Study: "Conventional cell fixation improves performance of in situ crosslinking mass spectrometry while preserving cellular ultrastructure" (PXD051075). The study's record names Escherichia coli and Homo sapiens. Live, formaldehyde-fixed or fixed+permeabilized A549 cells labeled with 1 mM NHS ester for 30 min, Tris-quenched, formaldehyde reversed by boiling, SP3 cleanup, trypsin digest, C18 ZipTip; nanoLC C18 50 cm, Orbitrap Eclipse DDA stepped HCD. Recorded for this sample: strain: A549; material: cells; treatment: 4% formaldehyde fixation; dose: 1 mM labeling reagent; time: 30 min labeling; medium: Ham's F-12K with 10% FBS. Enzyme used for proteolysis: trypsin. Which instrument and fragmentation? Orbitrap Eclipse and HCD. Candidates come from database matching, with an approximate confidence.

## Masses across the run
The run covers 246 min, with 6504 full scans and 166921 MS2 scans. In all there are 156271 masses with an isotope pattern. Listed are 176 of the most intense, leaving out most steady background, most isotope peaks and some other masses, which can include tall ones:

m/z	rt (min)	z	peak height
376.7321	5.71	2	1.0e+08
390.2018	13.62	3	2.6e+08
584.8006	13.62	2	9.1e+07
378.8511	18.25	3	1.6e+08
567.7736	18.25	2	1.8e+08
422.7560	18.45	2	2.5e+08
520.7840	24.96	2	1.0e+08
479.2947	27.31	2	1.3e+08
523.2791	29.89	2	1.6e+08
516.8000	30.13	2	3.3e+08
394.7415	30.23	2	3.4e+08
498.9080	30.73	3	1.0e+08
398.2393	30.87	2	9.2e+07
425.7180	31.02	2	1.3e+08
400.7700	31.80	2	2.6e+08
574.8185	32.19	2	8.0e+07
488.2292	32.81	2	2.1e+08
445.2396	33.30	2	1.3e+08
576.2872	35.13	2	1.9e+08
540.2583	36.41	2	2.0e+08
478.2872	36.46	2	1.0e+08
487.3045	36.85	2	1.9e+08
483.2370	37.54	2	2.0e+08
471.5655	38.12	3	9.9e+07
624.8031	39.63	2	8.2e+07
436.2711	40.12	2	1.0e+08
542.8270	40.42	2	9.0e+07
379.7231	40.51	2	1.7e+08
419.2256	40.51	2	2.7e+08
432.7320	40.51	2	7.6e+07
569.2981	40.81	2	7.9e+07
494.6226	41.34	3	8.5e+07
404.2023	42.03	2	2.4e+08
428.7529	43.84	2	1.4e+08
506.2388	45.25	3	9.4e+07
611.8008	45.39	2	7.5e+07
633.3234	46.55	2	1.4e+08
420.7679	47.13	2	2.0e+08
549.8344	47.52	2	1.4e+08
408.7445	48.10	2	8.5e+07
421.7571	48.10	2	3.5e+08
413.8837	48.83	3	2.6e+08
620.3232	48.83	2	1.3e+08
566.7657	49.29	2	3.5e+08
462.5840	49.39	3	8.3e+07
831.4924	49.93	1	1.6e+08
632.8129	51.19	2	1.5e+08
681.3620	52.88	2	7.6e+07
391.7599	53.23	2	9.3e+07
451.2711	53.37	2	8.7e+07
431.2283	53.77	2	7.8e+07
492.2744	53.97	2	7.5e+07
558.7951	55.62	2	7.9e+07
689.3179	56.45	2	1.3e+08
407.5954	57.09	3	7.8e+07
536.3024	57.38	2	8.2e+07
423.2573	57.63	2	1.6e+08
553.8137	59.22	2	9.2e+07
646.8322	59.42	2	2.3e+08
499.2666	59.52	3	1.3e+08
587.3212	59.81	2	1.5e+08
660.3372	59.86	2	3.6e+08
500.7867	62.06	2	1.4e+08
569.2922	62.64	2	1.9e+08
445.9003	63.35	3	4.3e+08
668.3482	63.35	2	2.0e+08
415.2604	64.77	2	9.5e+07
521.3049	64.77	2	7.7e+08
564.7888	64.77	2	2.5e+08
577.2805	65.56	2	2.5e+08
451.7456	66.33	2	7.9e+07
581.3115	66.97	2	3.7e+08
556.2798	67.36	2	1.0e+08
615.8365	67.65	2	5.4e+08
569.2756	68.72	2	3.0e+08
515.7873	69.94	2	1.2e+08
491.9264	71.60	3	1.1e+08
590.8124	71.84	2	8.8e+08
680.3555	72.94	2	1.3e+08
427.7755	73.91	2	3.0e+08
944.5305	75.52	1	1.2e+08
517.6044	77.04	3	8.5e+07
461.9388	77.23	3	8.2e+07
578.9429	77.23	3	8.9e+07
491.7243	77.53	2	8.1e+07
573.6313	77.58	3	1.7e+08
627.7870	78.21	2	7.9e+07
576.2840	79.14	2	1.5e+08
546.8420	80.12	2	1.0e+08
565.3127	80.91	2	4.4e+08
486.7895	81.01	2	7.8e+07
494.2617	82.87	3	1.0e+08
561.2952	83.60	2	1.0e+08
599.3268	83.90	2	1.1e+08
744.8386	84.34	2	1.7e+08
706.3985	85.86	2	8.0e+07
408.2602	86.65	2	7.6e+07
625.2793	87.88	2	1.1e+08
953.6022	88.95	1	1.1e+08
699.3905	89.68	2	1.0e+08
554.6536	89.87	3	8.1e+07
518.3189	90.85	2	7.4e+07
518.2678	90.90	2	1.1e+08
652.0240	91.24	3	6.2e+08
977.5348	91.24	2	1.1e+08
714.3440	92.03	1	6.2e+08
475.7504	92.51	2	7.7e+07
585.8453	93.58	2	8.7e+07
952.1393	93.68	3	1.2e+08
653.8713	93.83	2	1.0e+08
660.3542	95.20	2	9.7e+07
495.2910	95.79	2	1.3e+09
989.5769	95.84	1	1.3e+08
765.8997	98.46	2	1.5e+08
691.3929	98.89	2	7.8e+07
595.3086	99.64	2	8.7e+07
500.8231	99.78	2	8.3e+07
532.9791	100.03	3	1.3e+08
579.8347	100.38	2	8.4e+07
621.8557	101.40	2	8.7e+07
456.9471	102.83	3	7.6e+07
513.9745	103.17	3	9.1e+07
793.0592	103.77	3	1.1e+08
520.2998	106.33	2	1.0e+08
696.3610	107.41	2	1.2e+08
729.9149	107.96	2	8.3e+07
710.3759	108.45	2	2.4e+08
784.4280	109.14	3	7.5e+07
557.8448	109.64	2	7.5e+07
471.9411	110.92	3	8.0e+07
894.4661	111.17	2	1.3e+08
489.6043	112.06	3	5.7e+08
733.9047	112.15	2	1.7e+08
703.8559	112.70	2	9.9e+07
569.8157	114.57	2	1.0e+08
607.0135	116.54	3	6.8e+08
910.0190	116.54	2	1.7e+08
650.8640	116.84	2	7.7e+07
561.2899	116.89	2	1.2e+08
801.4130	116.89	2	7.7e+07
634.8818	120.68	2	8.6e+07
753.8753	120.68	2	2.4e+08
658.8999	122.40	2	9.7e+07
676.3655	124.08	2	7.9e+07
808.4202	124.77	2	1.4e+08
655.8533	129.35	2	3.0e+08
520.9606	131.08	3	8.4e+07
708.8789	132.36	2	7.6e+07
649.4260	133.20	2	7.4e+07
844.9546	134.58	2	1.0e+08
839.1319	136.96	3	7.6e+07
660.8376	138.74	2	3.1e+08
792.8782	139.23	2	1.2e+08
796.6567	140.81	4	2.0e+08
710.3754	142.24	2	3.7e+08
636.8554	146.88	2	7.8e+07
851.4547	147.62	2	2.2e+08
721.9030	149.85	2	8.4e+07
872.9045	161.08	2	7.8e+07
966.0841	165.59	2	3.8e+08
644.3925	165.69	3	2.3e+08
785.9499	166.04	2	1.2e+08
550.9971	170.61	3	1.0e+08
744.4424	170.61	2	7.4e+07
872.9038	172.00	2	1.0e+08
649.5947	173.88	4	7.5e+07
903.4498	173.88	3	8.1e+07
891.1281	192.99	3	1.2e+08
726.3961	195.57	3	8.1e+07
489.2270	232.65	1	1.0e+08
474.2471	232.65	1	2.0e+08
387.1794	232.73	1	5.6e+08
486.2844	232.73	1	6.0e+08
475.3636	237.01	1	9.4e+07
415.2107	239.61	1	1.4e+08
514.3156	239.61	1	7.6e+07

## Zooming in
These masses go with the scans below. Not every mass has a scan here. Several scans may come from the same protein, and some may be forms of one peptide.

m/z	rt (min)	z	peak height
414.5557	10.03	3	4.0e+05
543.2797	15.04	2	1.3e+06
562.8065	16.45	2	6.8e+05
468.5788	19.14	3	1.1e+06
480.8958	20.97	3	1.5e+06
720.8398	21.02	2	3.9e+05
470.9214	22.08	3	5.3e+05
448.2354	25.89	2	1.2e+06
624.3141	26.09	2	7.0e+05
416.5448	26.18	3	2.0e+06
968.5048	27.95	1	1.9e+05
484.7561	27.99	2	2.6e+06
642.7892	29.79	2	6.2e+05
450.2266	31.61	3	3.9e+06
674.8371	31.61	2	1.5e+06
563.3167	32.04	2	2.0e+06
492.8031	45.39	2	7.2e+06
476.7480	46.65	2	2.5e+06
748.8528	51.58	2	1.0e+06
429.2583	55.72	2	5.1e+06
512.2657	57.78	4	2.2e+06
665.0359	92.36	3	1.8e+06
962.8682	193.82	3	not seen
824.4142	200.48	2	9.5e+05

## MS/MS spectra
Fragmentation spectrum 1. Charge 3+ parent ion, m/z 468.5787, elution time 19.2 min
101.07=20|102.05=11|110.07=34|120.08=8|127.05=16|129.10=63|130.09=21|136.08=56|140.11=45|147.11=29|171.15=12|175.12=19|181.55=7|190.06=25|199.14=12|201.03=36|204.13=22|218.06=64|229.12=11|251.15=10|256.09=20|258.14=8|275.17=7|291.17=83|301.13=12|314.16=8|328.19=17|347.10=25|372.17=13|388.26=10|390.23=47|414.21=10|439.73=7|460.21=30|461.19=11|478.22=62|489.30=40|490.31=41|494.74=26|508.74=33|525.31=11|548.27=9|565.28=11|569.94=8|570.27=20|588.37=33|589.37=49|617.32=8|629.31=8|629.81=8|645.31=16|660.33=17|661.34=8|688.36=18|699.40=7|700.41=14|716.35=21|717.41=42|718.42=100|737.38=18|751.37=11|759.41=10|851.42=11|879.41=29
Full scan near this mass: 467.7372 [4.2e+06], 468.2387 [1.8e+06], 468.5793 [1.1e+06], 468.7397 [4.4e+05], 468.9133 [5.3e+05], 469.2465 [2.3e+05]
Call: RC(cam)GSK(prop)AYHLQK (confidence 0.90)
Peaks accounted for: 147.11 -> y1 | 275.17 -> y2 | 388.26 -> y3 | 525.31 -> y4 | 759.41 -> y6 | 461.19 -> b4 | 645.31 -> b5 | 716.35 -> b6 | 879.41 -> b7 | 508.74 -> b8^2+ | 565.28 -> b9^2+ | 629.31 -> b10^2+ | 129.10 -> y1-H2O | 130.09 -> y1-NH3 | 258.14 -> y2-NH3 | 314.16 -> b5-H2O^2+ | 617.32 -> a5 | 851.42 -> a7 | 372.17 -> internal AYH | 414.21 -> internal YHL | 101.07 -> imm. Q | 110.07 -> imm. H | 136.08 -> imm. Y | 629.81 -> b10^2+ isotope

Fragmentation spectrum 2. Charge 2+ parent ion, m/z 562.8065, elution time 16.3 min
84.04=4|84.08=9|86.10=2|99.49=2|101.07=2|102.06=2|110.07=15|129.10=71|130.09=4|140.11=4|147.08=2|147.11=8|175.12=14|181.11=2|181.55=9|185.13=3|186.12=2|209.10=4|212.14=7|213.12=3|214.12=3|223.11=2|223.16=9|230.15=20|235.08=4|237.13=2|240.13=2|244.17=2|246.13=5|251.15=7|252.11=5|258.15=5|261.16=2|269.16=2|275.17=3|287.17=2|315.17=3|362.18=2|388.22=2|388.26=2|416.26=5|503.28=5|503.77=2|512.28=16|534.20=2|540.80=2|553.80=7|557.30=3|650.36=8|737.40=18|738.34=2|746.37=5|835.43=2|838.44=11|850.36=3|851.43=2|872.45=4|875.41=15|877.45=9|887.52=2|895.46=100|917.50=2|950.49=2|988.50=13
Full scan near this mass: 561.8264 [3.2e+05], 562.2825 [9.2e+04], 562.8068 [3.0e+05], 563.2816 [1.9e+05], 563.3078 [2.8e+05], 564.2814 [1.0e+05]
Call: TKGTSSFGK(prop)R (confidence 0.90)
Peaks accounted for: 175.12 -> y1 | 416.26 -> y3 | 650.36 -> y5 | 737.40 -> y6 | 838.44 -> y7 | 895.46 -> y8 | 512.28 -> y9^2+ | 230.15 -> b2 | 287.17 -> b3 | 388.22 -> b4 | 877.45 -> y8-H2O | 503.28 -> y9-H2O^2+ | 503.77 -> y9-NH3^2+ | 212.14 -> b2-H2O | 213.12 -> b2-NH3 | 269.16 -> b3-H2O | 553.80 -> prec-H2O^2+ | 186.12 -> internal KG | 84.08 -> imm. K-NH3

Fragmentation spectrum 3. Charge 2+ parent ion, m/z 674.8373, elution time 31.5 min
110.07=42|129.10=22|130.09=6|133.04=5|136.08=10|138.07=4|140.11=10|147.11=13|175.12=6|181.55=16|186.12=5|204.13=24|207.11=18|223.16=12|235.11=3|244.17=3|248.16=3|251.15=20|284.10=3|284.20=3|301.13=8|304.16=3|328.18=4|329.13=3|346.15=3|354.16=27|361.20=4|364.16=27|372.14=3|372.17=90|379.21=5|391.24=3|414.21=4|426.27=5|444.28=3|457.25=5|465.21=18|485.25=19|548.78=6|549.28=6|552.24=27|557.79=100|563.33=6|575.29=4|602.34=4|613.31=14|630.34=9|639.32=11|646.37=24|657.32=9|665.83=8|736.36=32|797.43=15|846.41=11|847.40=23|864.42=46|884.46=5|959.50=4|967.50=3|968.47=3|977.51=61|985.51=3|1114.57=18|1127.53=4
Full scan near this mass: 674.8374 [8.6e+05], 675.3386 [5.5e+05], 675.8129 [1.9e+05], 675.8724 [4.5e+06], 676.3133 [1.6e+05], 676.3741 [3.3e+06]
Call: AYHLQK(prop)STC(cam)GK (confidence 0.90)
Peaks accounted for: 147.11 -> y1 | 204.13 -> y2 | 364.16 -> y3 | 465.21 -> y4 | 552.24 -> y5 | 736.36 -> y6 | 864.42 -> y7 | 977.51 -> y8 | 1114.57 -> y9 | 557.79 -> y9^2+ | 639.32 -> y10^2+ | 235.11 -> b2 | 372.17 -> b3 | 485.25 -> b4 | 613.31 -> b5 | 797.43 -> b6 | 884.46 -> b7 | 985.51 -> b8 | 129.10 -> y1-H2O | 130.09 -> y1-NH3 | 186.12 -> y2-H2O | 346.15 -> y3-H2O | 846.41 -> y7-H2O | 847.40 -> y7-NH3 | 959.50 -> y8-H2O | 548.78 -> y9-H2O^2+ | 549.28 -> y9-NH3^2+ | 354.16 -> b3-H2O | 967.50 -> b8-H2O | 1127.53 -> b9-H2O | 207.11 -> a2 | 457.25 -> a4 | 665.83 -> prec-H2O^2+ | 223.16 -> internal HL-CO | 251.15 -> internal HL | 301.13 -> internal YH | 379.21 -> internal HLQ | 414.21 -> internal YHL | 426.27 -> internal LQK(prop) | 563.33 -> internal HLQK(prop) | 110.07 -> imm. H | 133.04 -> imm. C(cam) | 136.08 -> imm. Y

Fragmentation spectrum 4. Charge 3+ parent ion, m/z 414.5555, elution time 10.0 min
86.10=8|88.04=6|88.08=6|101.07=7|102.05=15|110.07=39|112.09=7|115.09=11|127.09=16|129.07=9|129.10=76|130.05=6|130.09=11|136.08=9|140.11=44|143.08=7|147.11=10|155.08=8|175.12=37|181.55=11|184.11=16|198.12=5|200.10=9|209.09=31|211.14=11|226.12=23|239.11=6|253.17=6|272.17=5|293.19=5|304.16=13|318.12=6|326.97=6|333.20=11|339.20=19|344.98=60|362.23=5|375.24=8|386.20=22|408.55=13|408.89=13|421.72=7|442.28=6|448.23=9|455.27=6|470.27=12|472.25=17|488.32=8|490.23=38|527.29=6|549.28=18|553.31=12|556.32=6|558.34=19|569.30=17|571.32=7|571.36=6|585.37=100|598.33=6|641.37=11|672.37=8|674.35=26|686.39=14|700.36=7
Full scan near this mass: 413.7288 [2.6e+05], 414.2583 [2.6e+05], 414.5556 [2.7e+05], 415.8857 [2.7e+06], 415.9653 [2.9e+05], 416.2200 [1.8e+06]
Call: RNK(prop)THTLC(cam)R (confidence 0.70)
Peaks accounted for: 175.12 -> y1 | 448.23 -> y3 | 549.28 -> y4 | 455.27 -> b3 | 556.32 -> b4 | 318.12 -> y2-NH3 | 408.55 -> prec-H2O^3+ | 86.10 -> imm. L/I | 110.07 -> imm. H | 112.09 -> imm. R-NH3 | 408.89 -> prec-H2O^3+ isotope

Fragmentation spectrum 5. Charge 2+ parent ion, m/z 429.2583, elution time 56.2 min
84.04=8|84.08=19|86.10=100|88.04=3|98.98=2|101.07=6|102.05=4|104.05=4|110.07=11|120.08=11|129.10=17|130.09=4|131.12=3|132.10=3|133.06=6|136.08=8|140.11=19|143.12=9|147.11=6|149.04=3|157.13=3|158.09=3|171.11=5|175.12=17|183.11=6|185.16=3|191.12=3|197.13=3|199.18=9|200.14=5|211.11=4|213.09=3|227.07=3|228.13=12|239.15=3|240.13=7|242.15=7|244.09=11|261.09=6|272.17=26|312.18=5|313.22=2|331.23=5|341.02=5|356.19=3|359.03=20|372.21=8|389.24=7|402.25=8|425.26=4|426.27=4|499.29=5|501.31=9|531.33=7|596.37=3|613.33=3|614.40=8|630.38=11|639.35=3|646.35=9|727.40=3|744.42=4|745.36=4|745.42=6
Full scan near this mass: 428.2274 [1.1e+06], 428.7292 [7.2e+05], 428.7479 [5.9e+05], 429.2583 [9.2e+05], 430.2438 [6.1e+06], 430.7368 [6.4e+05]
Call: NLLQELK (confidence 0.20) / INLQKEI (confidence 0.20)
Fragments explained for the leading candidate: 147.11 -> y1 | 389.24 -> y3 | 630.38 -> y5 | 228.13 -> b2 | 129.10 -> y1-H2O | 130.09 -> y1-NH3 | 372.21 -> y3-NH3 | 499.29 -> y4-H2O | 211.11 -> b2-NH3 | 200.14 -> a2 | 313.22 -> a3 | 84.04 -> imm. E-H2O | 84.08 -> imm. K-NH3 | 86.10 -> imm. L/I | 101.07 -> imm. Q | 102.05 -> imm. E

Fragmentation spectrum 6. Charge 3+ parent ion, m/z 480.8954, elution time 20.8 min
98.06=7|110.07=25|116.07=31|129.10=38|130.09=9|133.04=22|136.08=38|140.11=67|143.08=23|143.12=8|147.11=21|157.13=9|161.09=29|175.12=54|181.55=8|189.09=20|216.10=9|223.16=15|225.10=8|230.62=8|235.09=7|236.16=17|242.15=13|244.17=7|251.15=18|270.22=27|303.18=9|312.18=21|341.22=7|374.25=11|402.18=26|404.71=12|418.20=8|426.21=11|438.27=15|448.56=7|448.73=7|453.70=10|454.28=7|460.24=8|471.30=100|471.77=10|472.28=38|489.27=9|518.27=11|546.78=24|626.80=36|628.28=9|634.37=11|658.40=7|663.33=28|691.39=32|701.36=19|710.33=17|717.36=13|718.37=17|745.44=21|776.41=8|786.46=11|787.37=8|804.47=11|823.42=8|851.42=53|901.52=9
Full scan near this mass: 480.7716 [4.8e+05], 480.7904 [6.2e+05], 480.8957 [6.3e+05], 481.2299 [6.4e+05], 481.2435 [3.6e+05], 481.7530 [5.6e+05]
Call: STC(cam)GK(prop)C(cam)GYPAKR (confidence 0.90)
Peaks accounted for: 175.12 -> y1 | 374.25 -> y3 | 471.30 -> y4 | 236.16 -> y4^2+ | 634.37 -> y5 | 691.39 -> y6 | 851.42 -> y7 | 426.21 -> y7^2+ | 518.27 -> y8^2+ | 546.78 -> y9^2+ | 626.80 -> y10^2+ | 418.20 -> y10^3+ | 189.09 -> b2 | 454.28 -> y4-NH3 | 161.09 -> a2 | 402.18 -> internal C(cam)GK(prop) | 133.04 -> imm. C(cam) | 136.08 -> imm. Y

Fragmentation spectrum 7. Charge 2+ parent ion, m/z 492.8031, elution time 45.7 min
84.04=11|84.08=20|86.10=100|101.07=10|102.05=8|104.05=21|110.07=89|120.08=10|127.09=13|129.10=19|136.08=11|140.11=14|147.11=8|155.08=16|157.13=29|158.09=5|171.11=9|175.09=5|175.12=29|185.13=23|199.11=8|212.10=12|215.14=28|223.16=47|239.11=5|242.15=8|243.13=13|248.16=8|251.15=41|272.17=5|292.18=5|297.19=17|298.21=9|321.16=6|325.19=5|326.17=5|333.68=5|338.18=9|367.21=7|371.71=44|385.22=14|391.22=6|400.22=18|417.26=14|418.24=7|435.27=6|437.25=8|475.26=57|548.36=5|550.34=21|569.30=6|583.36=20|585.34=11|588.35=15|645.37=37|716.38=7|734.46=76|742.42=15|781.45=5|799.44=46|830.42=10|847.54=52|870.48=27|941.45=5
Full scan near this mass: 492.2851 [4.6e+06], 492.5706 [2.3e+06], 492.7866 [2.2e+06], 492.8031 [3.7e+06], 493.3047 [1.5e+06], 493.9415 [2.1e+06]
Call: HLK(prop)IVYR (confidence 0.90)
Peaks accounted for: 175.12 -> y1 | 338.18 -> y2 | 437.25 -> y3 | 550.34 -> y4 | 734.46 -> y5 | 847.54 -> y6 | 251.15 -> b2 | 435.27 -> b3 | 548.36 -> b4 | 158.09 -> y1-NH3 | 321.16 -> y2-NH3 | 417.26 -> b3-H2O | 418.24 -> b3-NH3 | 223.16 -> a2 | 298.21 -> internal LK(prop) | 86.10 -> imm. L/I | 110.07 -> imm. H | 136.08 -> imm. Y

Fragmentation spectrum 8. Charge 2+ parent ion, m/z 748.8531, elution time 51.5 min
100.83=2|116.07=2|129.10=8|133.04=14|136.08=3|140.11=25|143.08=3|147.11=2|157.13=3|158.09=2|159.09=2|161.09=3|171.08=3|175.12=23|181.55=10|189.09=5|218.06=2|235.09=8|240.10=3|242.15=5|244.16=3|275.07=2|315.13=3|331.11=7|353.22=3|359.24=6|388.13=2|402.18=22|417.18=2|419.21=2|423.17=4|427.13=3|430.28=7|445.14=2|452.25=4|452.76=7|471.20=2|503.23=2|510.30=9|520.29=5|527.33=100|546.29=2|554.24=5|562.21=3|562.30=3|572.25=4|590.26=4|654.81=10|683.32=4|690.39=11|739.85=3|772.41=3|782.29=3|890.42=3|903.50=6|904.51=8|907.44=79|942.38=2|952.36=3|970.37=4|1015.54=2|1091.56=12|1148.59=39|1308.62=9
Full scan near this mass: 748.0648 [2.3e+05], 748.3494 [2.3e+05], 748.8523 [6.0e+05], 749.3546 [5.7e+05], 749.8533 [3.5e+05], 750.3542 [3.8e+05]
Against scan 6, the neutral mass is about 56.03 Da heavier. Shared peaks include that scan's b2 and y1. Moved by the same mass, divided by the ion's charge: that scan's y3 to 430.28, y4 to 527.33, y5 to 690.39, y7 to 907.44, y8^2+ to 546.29.
Call: STC(cam)GK(prop)C(cam)GYPAK(prop)R (confidence 0.90)
Peaks accounted for: 175.12 -> y1 | 359.24 -> y2 | 430.28 -> y3 | 527.33 -> y4 | 690.39 -> y5 | 907.44 -> y7 | 1091.56 -> y8 | 546.29 -> y8^2+ | 1148.59 -> y9 | 1308.62 -> y10 | 654.81 -> y10^2+ | 189.09 -> b2 | 590.26 -> b5 | 970.37 -> b8 | 158.09 -> y1-NH3 | 510.30 -> y4-NH3 | 890.42 -> y7-NH3 | 171.08 -> b2-H2O | 331.11 -> b3-H2O | 388.13 -> b4-H2O | 572.25 -> b5-H2O | 952.36 -> b8-H2O | 161.09 -> a2 | 942.38 -> a8 | 739.85 -> prec-H2O^2+ | 218.06 -> internal C(cam)G | 242.15 -> internal GK(prop) | 353.22 -> internal PAK(prop) | 402.18 -> internal C(cam)GK(prop) | 503.23 -> internal TC(cam)GK(prop) | 562.21 -> internal C(cam)GK(prop)C(cam) | 133.04 -> imm. C(cam) | 136.08 -> imm. Y

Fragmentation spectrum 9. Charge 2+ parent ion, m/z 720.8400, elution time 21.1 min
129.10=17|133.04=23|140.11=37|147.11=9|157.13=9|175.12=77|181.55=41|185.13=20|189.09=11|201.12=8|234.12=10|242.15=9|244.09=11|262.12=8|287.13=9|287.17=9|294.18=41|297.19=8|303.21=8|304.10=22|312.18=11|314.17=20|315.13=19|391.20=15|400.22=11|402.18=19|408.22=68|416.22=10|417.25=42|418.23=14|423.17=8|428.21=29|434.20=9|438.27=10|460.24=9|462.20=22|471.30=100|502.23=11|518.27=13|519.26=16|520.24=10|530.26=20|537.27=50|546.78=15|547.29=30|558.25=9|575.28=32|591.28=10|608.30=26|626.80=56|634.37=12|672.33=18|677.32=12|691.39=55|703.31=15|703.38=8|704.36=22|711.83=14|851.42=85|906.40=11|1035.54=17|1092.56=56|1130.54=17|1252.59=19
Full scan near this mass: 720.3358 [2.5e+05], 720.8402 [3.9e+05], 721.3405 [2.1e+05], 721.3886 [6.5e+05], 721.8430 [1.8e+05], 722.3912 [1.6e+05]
Same neutral mass as scan 6, in a different charge state and at about the same time. The peaks in common include scan 6's y1, y4, y5, y6, y7, y8^2+, y9^2+ and y10^2+.
Call: STC(cam)GK(prop)C(cam)GYPAKR (confidence 0.90)
Peaks accounted for: 175.12 -> y1 | 303.21 -> y2 | 471.30 -> y4 | 634.37 -> y5 | 691.39 -> y6 | 851.42 -> y7 | 1035.54 -> y8 | 518.27 -> y8^2+ | 1092.56 -> y9 | 546.78 -> y9^2+ | 1252.59 -> y10 | 626.80 -> y10^2+ | 677.32 -> y11^2+ | 189.09 -> b2 | 711.83 -> prec-H2O^2+ | 297.19 -> internal PAK | 402.18 -> internal C(cam)GK(prop) | 133.04 -> imm. C(cam)

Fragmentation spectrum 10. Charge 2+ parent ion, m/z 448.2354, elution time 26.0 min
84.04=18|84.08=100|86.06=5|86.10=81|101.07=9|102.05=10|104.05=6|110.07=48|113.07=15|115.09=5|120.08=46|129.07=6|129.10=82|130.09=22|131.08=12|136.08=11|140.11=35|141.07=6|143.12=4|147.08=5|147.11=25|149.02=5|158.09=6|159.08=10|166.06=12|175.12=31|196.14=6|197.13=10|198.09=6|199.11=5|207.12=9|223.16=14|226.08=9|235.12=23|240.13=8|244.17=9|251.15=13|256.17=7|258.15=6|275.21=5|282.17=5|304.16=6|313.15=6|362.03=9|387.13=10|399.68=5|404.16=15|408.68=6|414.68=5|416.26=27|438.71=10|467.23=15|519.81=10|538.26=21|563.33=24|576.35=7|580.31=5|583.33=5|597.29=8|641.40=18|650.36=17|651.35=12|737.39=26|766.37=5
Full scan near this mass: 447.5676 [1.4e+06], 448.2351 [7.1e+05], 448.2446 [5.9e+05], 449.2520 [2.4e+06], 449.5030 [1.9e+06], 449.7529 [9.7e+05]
Compared with scan 2, this peptide measures about 229.14 Da lighter. The peaks in common include that scan's y1, y3, y5 and y6. Shifted by that mass: scan 2's b4 to 159.08 (b2 here).
Call: GTSSFGK(prop)R (confidence 0.90)
Peaks accounted for: 175.12 -> y1 | 416.26 -> y3 | 563.33 -> y4 | 282.17 -> y4^2+ | 650.36 -> y5 | 737.39 -> y6 | 159.08 -> b2 | 158.09 -> y1-NH3 | 141.07 -> b2-H2O | 131.08 -> a2 | 120.08 -> imm. F

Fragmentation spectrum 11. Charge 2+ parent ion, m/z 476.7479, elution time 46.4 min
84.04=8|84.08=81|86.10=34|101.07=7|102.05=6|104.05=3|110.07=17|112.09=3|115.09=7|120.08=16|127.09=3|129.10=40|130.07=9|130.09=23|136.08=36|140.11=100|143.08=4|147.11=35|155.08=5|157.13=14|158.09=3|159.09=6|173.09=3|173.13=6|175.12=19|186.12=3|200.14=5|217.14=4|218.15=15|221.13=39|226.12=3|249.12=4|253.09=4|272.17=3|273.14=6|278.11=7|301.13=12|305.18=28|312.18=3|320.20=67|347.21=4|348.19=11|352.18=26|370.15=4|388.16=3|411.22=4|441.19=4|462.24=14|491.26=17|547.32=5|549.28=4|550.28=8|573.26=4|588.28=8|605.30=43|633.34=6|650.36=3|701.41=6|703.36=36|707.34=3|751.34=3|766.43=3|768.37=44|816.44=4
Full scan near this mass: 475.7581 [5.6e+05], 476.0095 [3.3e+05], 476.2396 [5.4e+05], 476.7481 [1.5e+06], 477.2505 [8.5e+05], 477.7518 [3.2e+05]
Call: K(prop)YNWSAK (confidence 0.90)
Peaks accounted for: 147.11 -> y1 | 218.15 -> y2 | 305.18 -> y3 | 491.26 -> y4 | 605.30 -> y5 | 768.37 -> y6 | 348.19 -> b2 | 462.24 -> b3 | 129.10 -> y1-H2O | 130.09 -> y1-NH3 | 200.14 -> y2-H2O | 588.28 -> y5-NH3 | 751.34 -> y6-NH3 | 157.13 -> a1 | 320.20 -> a2 | 370.15 -> internal NWS-H2O | 388.16 -> internal NWS | 84.08 -> imm. K-NH3 | 136.08 -> imm. Y | 159.09 -> imm. W

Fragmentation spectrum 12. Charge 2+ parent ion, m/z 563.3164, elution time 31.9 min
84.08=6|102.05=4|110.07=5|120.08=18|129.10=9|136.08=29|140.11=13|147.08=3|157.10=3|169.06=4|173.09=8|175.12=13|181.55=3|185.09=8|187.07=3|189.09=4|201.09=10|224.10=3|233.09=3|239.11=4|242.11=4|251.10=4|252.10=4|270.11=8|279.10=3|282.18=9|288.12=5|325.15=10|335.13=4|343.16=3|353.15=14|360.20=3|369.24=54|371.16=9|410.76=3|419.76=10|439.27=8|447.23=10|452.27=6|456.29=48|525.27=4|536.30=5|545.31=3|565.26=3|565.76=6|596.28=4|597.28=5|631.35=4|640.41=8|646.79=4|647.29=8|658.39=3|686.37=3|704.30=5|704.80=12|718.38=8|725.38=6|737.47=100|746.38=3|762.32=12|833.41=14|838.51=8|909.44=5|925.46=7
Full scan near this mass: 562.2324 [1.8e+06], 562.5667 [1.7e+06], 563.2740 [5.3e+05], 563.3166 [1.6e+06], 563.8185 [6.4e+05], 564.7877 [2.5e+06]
Call: EGTTPK(prop)PK(prop)R (confidence 0.90)
Peaks accounted for: 175.12 -> y1 | 456.29 -> y3 | 640.41 -> y4 | 737.47 -> y5 | 369.24 -> y5^2+ | 838.51 -> y6 | 419.76 -> y6^2+ | 187.07 -> b2 | 288.12 -> b3 | 439.27 -> y3-NH3 | 410.76 -> y6-H2O^2+ | 169.06 -> b2-H2O | 270.11 -> b3-H2O | 371.16 -> b4-H2O | 102.05 -> a1 | 282.18 -> internal PK(prop)

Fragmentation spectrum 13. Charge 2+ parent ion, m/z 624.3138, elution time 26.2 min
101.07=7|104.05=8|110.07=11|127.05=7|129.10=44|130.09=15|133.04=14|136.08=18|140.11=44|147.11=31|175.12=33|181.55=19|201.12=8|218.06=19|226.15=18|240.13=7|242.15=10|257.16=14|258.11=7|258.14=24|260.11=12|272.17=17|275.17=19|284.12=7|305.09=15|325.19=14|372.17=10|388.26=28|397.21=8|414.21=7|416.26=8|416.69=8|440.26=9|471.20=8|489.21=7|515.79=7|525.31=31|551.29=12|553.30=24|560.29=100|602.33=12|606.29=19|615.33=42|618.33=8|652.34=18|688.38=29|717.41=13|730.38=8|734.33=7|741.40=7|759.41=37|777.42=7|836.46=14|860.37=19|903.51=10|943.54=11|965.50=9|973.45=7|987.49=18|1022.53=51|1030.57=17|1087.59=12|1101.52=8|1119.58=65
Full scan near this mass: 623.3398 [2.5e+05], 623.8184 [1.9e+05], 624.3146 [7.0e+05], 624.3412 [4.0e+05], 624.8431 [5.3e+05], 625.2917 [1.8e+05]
Compared with scan 1, the neutral mass is about 156.10 Da lighter. Recurring here: scan 1's y1, y2, y3, y4 and y6. Shifted by that mass: scan 1's b4 to 305.09 (b3 here), b5 to 489.21 (b4 here).
Call: C(cam)GSK(prop)AYHLQK (confidence 0.90)
Peaks accounted for: 147.11 -> y1 | 275.17 -> y2 | 388.26 -> y3 | 525.31 -> y4 | 688.38 -> y5 | 759.41 -> y6 | 943.54 -> y7 | 1030.57 -> y8 | 515.79 -> y8^2+ | 1087.59 -> y9 | 218.06 -> b2 | 305.09 -> b3 | 489.21 -> b4 | 860.37 -> b7 | 973.45 -> b8 | 1101.52 -> b9 | 129.10 -> y1-H2O | 130.09 -> y1-NH3 | 257.16 -> y2-H2O | 258.14 -> y2-NH3 | 471.20 -> b4-H2O | 133.04 -> a1 | 372.17 -> internal AYH | 414.21 -> internal YHL | 101.07 -> imm. Q | 110.07 -> imm. H | 136.08 -> imm. Y

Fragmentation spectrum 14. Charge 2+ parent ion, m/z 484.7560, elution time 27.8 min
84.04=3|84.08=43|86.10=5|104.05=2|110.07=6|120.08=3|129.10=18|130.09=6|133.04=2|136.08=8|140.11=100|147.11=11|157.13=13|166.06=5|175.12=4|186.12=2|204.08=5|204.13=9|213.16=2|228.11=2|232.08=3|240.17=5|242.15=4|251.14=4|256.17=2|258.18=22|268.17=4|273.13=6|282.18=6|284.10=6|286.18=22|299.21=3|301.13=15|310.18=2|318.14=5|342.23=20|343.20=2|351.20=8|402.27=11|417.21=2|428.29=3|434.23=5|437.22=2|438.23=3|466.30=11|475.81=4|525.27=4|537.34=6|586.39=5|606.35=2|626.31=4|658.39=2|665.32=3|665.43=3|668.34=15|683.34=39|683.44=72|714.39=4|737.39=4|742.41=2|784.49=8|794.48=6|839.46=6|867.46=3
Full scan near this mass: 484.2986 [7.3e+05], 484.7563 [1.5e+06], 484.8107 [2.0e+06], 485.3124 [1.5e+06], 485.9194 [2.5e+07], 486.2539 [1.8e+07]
Call: TK(prop)GTSSFGK (confidence 0.90)
Peaks accounted for: 147.11 -> y1 | 204.13 -> y2 | 351.20 -> y3 | 438.23 -> y4 | 525.27 -> y5 | 626.31 -> y6 | 683.34 -> y7 | 867.46 -> y8 | 434.23 -> y8^2+ | 286.18 -> b2 | 343.20 -> b3 | 129.10 -> y1-H2O | 130.09 -> y1-NH3 | 186.12 -> y2-H2O | 665.32 -> y7-H2O | 268.17 -> b2-H2O | 258.18 -> a2 | 84.08 -> imm. K-NH3 | 120.08 -> imm. F

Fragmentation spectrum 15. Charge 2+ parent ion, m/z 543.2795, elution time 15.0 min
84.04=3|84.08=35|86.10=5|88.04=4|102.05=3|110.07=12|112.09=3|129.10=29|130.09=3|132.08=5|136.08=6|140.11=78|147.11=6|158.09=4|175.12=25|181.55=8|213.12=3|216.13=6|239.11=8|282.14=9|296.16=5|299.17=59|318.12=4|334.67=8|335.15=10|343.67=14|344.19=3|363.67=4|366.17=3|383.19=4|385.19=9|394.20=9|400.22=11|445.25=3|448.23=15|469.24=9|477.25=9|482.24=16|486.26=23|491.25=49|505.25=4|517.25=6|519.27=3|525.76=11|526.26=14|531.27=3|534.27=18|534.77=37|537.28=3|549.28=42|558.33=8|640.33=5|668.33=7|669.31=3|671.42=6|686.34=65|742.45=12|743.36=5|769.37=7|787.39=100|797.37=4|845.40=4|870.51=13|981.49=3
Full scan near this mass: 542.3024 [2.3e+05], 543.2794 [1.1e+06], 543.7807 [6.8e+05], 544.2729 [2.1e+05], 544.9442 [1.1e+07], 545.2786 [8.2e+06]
Call: NK(prop)THTLC(cam)R (confidence 0.90)
Peaks accounted for: 175.12 -> y1 | 335.15 -> y2 | 448.23 -> y3 | 549.28 -> y4 | 686.34 -> y5 | 343.67 -> y5^2+ | 787.39 -> y6 | 394.20 -> y6^2+ | 486.26 -> y7^2+ | 299.17 -> b2 | 400.22 -> b3 | 537.28 -> b4 | 158.09 -> y1-NH3 | 318.12 -> y2-NH3 | 531.27 -> y4-H2O | 668.33 -> y5-H2O | 669.31 -> y5-NH3 | 334.67 -> y5-H2O^2+ | 769.37 -> y6-H2O | 385.19 -> y6-H2O^2+ | 477.25 -> y7-H2O^2+ | 282.14 -> b2-NH3 | 383.19 -> b3-NH3 | 519.27 -> b4-H2O | 534.27 -> prec-H2O^2+ | 534.77 -> prec-NH3^2+ | 239.11 -> internal TH | 86.10 -> imm. L/I | 110.07 -> imm. H | 112.09 -> imm. R-NH3

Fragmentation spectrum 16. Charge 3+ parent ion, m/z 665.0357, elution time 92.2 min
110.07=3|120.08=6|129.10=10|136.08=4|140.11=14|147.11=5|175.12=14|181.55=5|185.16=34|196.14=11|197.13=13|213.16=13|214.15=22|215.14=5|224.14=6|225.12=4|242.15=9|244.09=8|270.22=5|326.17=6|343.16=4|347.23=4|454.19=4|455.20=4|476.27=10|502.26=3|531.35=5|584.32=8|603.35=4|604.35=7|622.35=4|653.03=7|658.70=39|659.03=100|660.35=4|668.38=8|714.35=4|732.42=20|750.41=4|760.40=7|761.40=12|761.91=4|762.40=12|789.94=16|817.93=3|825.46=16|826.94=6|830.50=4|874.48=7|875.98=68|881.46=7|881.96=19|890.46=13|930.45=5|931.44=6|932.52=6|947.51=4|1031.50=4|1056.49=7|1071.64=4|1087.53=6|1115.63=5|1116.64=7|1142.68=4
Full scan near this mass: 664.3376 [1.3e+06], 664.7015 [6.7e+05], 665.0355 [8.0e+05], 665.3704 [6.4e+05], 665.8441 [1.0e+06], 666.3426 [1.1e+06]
Call: VIQENEHALQK(prop)DALSIK isolated at M+1 (confidence 0.40)
Peaks accounted for: 147.11 -> y1 | 347.23 -> y3 | 531.35 -> y5 | 830.50 -> y7 | 1071.64 -> y9 | 1142.68 -> y10 | 761.91 -> y13^2+ | 890.46 -> y15^2+ | 213.16 -> b2 | 129.10 -> y1-H2O | 881.46 -> y15-H2O^2+ | 881.96 -> y15-NH3^2+ | 185.16 -> a2 | 658.70 -> prec-H2O^3+ | 110.07 -> imm. H | 659.03 -> prec-H2O^3+ isotope

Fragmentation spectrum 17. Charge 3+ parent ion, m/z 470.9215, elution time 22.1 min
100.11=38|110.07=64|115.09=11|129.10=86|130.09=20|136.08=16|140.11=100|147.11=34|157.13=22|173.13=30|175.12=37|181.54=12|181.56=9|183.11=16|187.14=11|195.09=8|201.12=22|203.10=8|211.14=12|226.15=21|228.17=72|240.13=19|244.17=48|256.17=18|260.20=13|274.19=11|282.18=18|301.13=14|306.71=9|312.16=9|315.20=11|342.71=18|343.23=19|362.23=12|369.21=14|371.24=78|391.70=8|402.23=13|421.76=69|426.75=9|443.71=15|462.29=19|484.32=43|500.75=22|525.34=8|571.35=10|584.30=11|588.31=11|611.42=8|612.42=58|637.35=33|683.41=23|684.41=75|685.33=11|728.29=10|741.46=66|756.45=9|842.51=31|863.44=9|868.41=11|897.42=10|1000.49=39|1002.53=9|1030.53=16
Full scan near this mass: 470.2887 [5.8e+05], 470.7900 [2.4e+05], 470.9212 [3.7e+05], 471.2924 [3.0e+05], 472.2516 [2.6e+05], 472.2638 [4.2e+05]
Call: HGFREGTTPK(prop)PK (confidence 0.40)
Peaks accounted for: 147.11 -> y1 | 244.17 -> y2 | 525.34 -> y4 | 637.35 -> y11^2+ | 195.09 -> b2 | 443.71 -> b8^2+ | 584.30 -> b10^2+ | 129.10 -> y1-H2O | 130.09 -> y1-NH3 | 226.15 -> y2-H2O | 868.41 -> b8-H2O | 110.07 -> imm. H

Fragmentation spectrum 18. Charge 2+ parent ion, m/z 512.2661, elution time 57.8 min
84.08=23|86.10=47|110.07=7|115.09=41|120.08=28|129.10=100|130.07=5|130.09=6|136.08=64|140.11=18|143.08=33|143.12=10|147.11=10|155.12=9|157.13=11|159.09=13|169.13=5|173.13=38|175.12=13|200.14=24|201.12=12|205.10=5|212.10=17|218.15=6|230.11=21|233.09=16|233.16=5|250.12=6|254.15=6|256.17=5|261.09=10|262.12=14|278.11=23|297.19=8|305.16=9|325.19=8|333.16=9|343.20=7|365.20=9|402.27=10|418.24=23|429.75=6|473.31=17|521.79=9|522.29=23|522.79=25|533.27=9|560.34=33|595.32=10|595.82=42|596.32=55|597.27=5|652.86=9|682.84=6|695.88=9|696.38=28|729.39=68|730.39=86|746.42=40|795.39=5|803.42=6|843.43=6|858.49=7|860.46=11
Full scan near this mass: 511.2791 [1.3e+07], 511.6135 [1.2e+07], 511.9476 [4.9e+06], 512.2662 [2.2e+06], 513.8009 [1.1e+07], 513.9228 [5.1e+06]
Call: YNWSAK(prop)AK (confidence 0.90)
Peaks accounted for: 147.11 -> y1 | 218.15 -> y2 | 402.27 -> y3 | 473.31 -> y4 | 560.34 -> y5 | 746.42 -> y6 | 860.46 -> y7 | 278.11 -> b2 | 129.10 -> y1-H2O | 130.09 -> y1-NH3 | 200.14 -> y2-H2O | 201.12 -> y2-NH3 | 729.39 -> y6-NH3 | 365.20 -> y6-NH3^2+ | 843.43 -> y7-NH3 | 261.09 -> b2-NH3 | 250.12 -> a2 | 325.19 -> internal SAK(prop)-H2O | 343.20 -> internal SAK(prop) | 84.08 -> imm. K-NH3 | 136.08 -> imm. Y | 159.09 -> imm. W

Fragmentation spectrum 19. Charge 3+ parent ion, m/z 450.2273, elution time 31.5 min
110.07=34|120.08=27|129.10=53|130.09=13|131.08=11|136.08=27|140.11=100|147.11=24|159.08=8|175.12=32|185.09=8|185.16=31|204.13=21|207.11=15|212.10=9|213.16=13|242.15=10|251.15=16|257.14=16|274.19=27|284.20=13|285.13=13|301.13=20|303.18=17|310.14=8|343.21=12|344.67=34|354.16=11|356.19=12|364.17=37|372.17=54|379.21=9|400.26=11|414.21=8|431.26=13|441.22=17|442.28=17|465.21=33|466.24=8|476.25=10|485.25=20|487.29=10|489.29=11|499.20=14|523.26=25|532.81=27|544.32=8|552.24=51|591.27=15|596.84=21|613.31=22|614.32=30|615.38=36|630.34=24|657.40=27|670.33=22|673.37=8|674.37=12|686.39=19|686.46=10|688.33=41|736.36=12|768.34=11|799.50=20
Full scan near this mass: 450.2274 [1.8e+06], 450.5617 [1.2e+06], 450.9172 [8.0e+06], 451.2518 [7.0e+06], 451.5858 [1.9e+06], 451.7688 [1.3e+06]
The same neutral mass as scan 3, at another charge and at about the same time. The peaks in common include that scan's b4, b5, y1, y2, y3, y4, y5 and y6.
Call: AYHLQK(prop)STC(cam)GK (confidence 0.90)
Peaks accounted for: 147.11 -> y1 | 204.13 -> y2 | 364.17 -> y3 | 465.21 -> y4 | 552.24 -> y5 | 736.36 -> y6 | 372.17 -> b3 | 485.25 -> b4 | 613.31 -> b5 | 129.10 -> y1-H2O | 130.09 -> y1-NH3 | 354.16 -> b3-H2O | 207.11 -> a2 | 379.21 -> internal HLQ | 414.21 -> internal YHL | 110.07 -> imm. H | 136.08 -> imm. Y

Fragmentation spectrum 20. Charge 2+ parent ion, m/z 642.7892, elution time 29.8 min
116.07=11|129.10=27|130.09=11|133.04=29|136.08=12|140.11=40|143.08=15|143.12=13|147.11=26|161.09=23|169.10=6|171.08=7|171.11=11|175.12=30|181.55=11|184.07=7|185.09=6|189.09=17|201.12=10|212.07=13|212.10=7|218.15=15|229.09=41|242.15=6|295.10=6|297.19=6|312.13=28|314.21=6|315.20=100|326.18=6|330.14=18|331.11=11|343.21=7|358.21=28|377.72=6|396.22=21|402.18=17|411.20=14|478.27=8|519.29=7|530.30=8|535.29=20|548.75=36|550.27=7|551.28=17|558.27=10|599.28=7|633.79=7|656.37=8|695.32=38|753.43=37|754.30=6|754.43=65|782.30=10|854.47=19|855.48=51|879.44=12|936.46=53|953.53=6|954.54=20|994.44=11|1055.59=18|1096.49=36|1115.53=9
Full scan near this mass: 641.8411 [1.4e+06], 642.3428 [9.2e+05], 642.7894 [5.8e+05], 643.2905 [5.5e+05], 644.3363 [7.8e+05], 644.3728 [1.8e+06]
Relative to scan 6, this peptide measures about 156.10 Da lighter. Shared peaks include scan 6's b2. Shifted by that mass: that scan's y3 to 218.15 (y2 here), y4 to 315.20 (y3 here), y5 to 478.27 (y4 here), y6 to 535.29 (y5 here), y7 to 695.32 (y6 here).
Call: STC(cam)GK(prop)C(cam)GYPAK (confidence 0.90)
Peaks accounted for: 147.11 -> y1 | 218.15 -> y2 | 315.20 -> y3 | 478.27 -> y4 | 535.29 -> y5 | 695.32 -> y6 | 879.44 -> y7 | 936.46 -> y8 | 1096.49 -> y9 | 548.75 -> y9^2+ | 599.28 -> y10^2+ | 189.09 -> b2 | 129.10 -> y1-H2O | 130.09 -> y1-NH3 | 201.12 -> y2-NH3 | 297.19 -> y3-H2O | 171.08 -> b2-H2O | 331.11 -> b3-H2O | 161.09 -> a2 | 633.79 -> prec-H2O^2+ | 402.18 -> internal C(cam)GK(prop) | 133.04 -> imm. C(cam) | 136.08 -> imm. Y

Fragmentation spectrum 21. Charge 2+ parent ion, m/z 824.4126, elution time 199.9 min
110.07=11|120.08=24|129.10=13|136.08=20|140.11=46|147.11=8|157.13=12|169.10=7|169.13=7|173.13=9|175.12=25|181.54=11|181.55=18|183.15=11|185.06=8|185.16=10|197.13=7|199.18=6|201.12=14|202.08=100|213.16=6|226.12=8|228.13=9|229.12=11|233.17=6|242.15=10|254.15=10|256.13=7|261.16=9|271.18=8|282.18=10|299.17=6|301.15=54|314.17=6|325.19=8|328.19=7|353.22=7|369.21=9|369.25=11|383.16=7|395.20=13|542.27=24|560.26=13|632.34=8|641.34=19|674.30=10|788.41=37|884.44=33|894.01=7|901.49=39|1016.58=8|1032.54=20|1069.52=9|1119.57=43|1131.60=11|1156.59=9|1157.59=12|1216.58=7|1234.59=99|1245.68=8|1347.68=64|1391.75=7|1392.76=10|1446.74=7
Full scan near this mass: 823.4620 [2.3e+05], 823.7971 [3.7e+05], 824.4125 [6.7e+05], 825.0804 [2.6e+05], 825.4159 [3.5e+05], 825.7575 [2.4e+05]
Call: SNVIDSMLFVFGYR (confidence 0.99)
Peaks accounted for: 175.12 -> y1 | 395.20 -> y3 | 542.27 -> y4 | 641.34 -> y5 | 788.41 -> y6 | 901.49 -> y7 | 1032.54 -> y8 | 1119.57 -> y9 | 1234.59 -> y10 | 1347.68 -> y11 | 1446.74 -> y12 | 202.08 -> b2 | 301.15 -> b3 | 1216.58 -> y10-H2O | 185.06 -> b2-NH3 | 185.16 -> internal VI-CO | 201.12 -> internal ID-CO | 213.16 -> internal VI | 229.12 -> internal ID | 233.17 -> internal LF-CO | 261.16 -> internal LF | 328.19 -> internal VID | 120.08 -> imm. F | 136.08 -> imm. Y

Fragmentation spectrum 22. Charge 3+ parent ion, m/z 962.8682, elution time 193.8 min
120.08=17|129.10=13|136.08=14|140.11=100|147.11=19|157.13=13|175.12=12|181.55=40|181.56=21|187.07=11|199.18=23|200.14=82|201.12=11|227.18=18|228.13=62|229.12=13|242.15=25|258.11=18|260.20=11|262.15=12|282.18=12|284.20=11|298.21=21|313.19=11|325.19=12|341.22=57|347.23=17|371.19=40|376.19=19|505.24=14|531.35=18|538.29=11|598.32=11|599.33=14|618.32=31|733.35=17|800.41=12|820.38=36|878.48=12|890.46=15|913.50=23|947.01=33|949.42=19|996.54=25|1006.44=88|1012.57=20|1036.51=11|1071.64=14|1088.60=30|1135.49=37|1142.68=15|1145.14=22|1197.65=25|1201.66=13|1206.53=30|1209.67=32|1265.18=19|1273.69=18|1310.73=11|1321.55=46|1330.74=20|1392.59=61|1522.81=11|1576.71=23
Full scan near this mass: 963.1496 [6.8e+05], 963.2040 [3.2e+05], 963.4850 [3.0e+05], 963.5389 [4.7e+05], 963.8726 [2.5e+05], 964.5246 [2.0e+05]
Call: NLLQELK(prop)VIQENEHALQK(prop)DALSIK (confidence 0.90)
Peaks accounted for: 147.11 -> y1 | 260.20 -> y2 | 347.23 -> y3 | 531.35 -> y5 | 1071.64 -> y9 | 1142.68 -> y10 | 1522.81 -> y13 | 890.46 -> y15^2+ | 947.01 -> y16^2+ | 996.54 -> y17^2+ | 1088.60 -> y18^2+ | 1145.14 -> y19^2+ | 1209.67 -> y20^2+ | 1273.69 -> y21^2+ | 228.13 -> b2 | 341.22 -> b3 | 598.32 -> b5 | 129.10 -> y1-H2O | 1265.18 -> y21-NH3^2+ | 200.14 -> a2 | 313.19 -> internal ALQ | 371.19 -> internal LQE

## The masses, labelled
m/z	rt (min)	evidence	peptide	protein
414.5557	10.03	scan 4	RNK(prop)THTLC(cam)R (uncertain)	RPL37, if the peptide is right
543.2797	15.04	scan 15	NK(prop)THTLC(cam)R	RPL37
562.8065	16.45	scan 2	TKGTSSFGK(prop)R	RPL37
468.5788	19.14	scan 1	RC(cam)GSK(prop)AYHLQK	RPL37
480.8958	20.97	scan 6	STC(cam)GK(prop)C(cam)GYPAKR	RPL37
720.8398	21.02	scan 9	STC(cam)GK(prop)C(cam)GYPAKR	RPL37
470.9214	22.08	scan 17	HGFREGTTPK(prop)PK (only a guess)	RPL37, if the peptide is right
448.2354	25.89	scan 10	GTSSFGK(prop)R	RPL37
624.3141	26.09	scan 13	C(cam)GSK(prop)AYHLQK	RPL37
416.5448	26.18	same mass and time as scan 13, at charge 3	C(cam)GSK(prop)AYHLQK	RPL37
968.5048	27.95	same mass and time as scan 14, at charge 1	TK(prop)GTSSFGK	RPL37
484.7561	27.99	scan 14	TK(prop)GTSSFGK	RPL37
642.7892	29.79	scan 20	STC(cam)GK(prop)C(cam)GYPAK	RPL37
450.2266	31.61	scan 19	AYHLQK(prop)STC(cam)GK	RPL37
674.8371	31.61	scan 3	AYHLQK(prop)STC(cam)GK	RPL37
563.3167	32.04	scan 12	EGTTPK(prop)PK(prop)R	RPL37
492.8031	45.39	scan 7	HLK(prop)IVYR	RPL37
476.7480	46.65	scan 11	K(prop)YNWSAK	RPL37
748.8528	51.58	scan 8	STC(cam)GK(prop)C(cam)GYPAK(prop)R	RPL37
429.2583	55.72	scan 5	NLLQELK (only a guess)	SMC4, if the peptide is right
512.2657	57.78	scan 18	YNWSAK(prop)AK	RPL37
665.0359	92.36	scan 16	VIQENEHALQK(prop)DALSIK isolated at M+1 (only a guess)	SMC4, if the peptide is right
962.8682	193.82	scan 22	NLLQELK(prop)VIQENEHALQK(prop)DALSIK	SMC4
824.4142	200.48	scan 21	SNVIDSMLFVFGYR	SMC4

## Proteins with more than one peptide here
- Scans 1, 2, 3, 6, 7, 8, 9, 10, 11, 12, 13, 14, 15, 18, 19 and 20: 13 peptides of Large ribosomal subunit protein eL37 (RPL37, P61927). These scans cover residues 2-11, 13-43, 46-54, 66-72 and 80-88 of its 97 residues. Scans 4 and 17 may belong here too.
- Scans 21 and 22: 2 peptides of Structural maintenance of chromosomes protein 4 (SMC4, Q9NTJ3). These scans cover residues 120-133 and 992-1015 of its 1288 residues. Scans 5 and 16 may belong here too.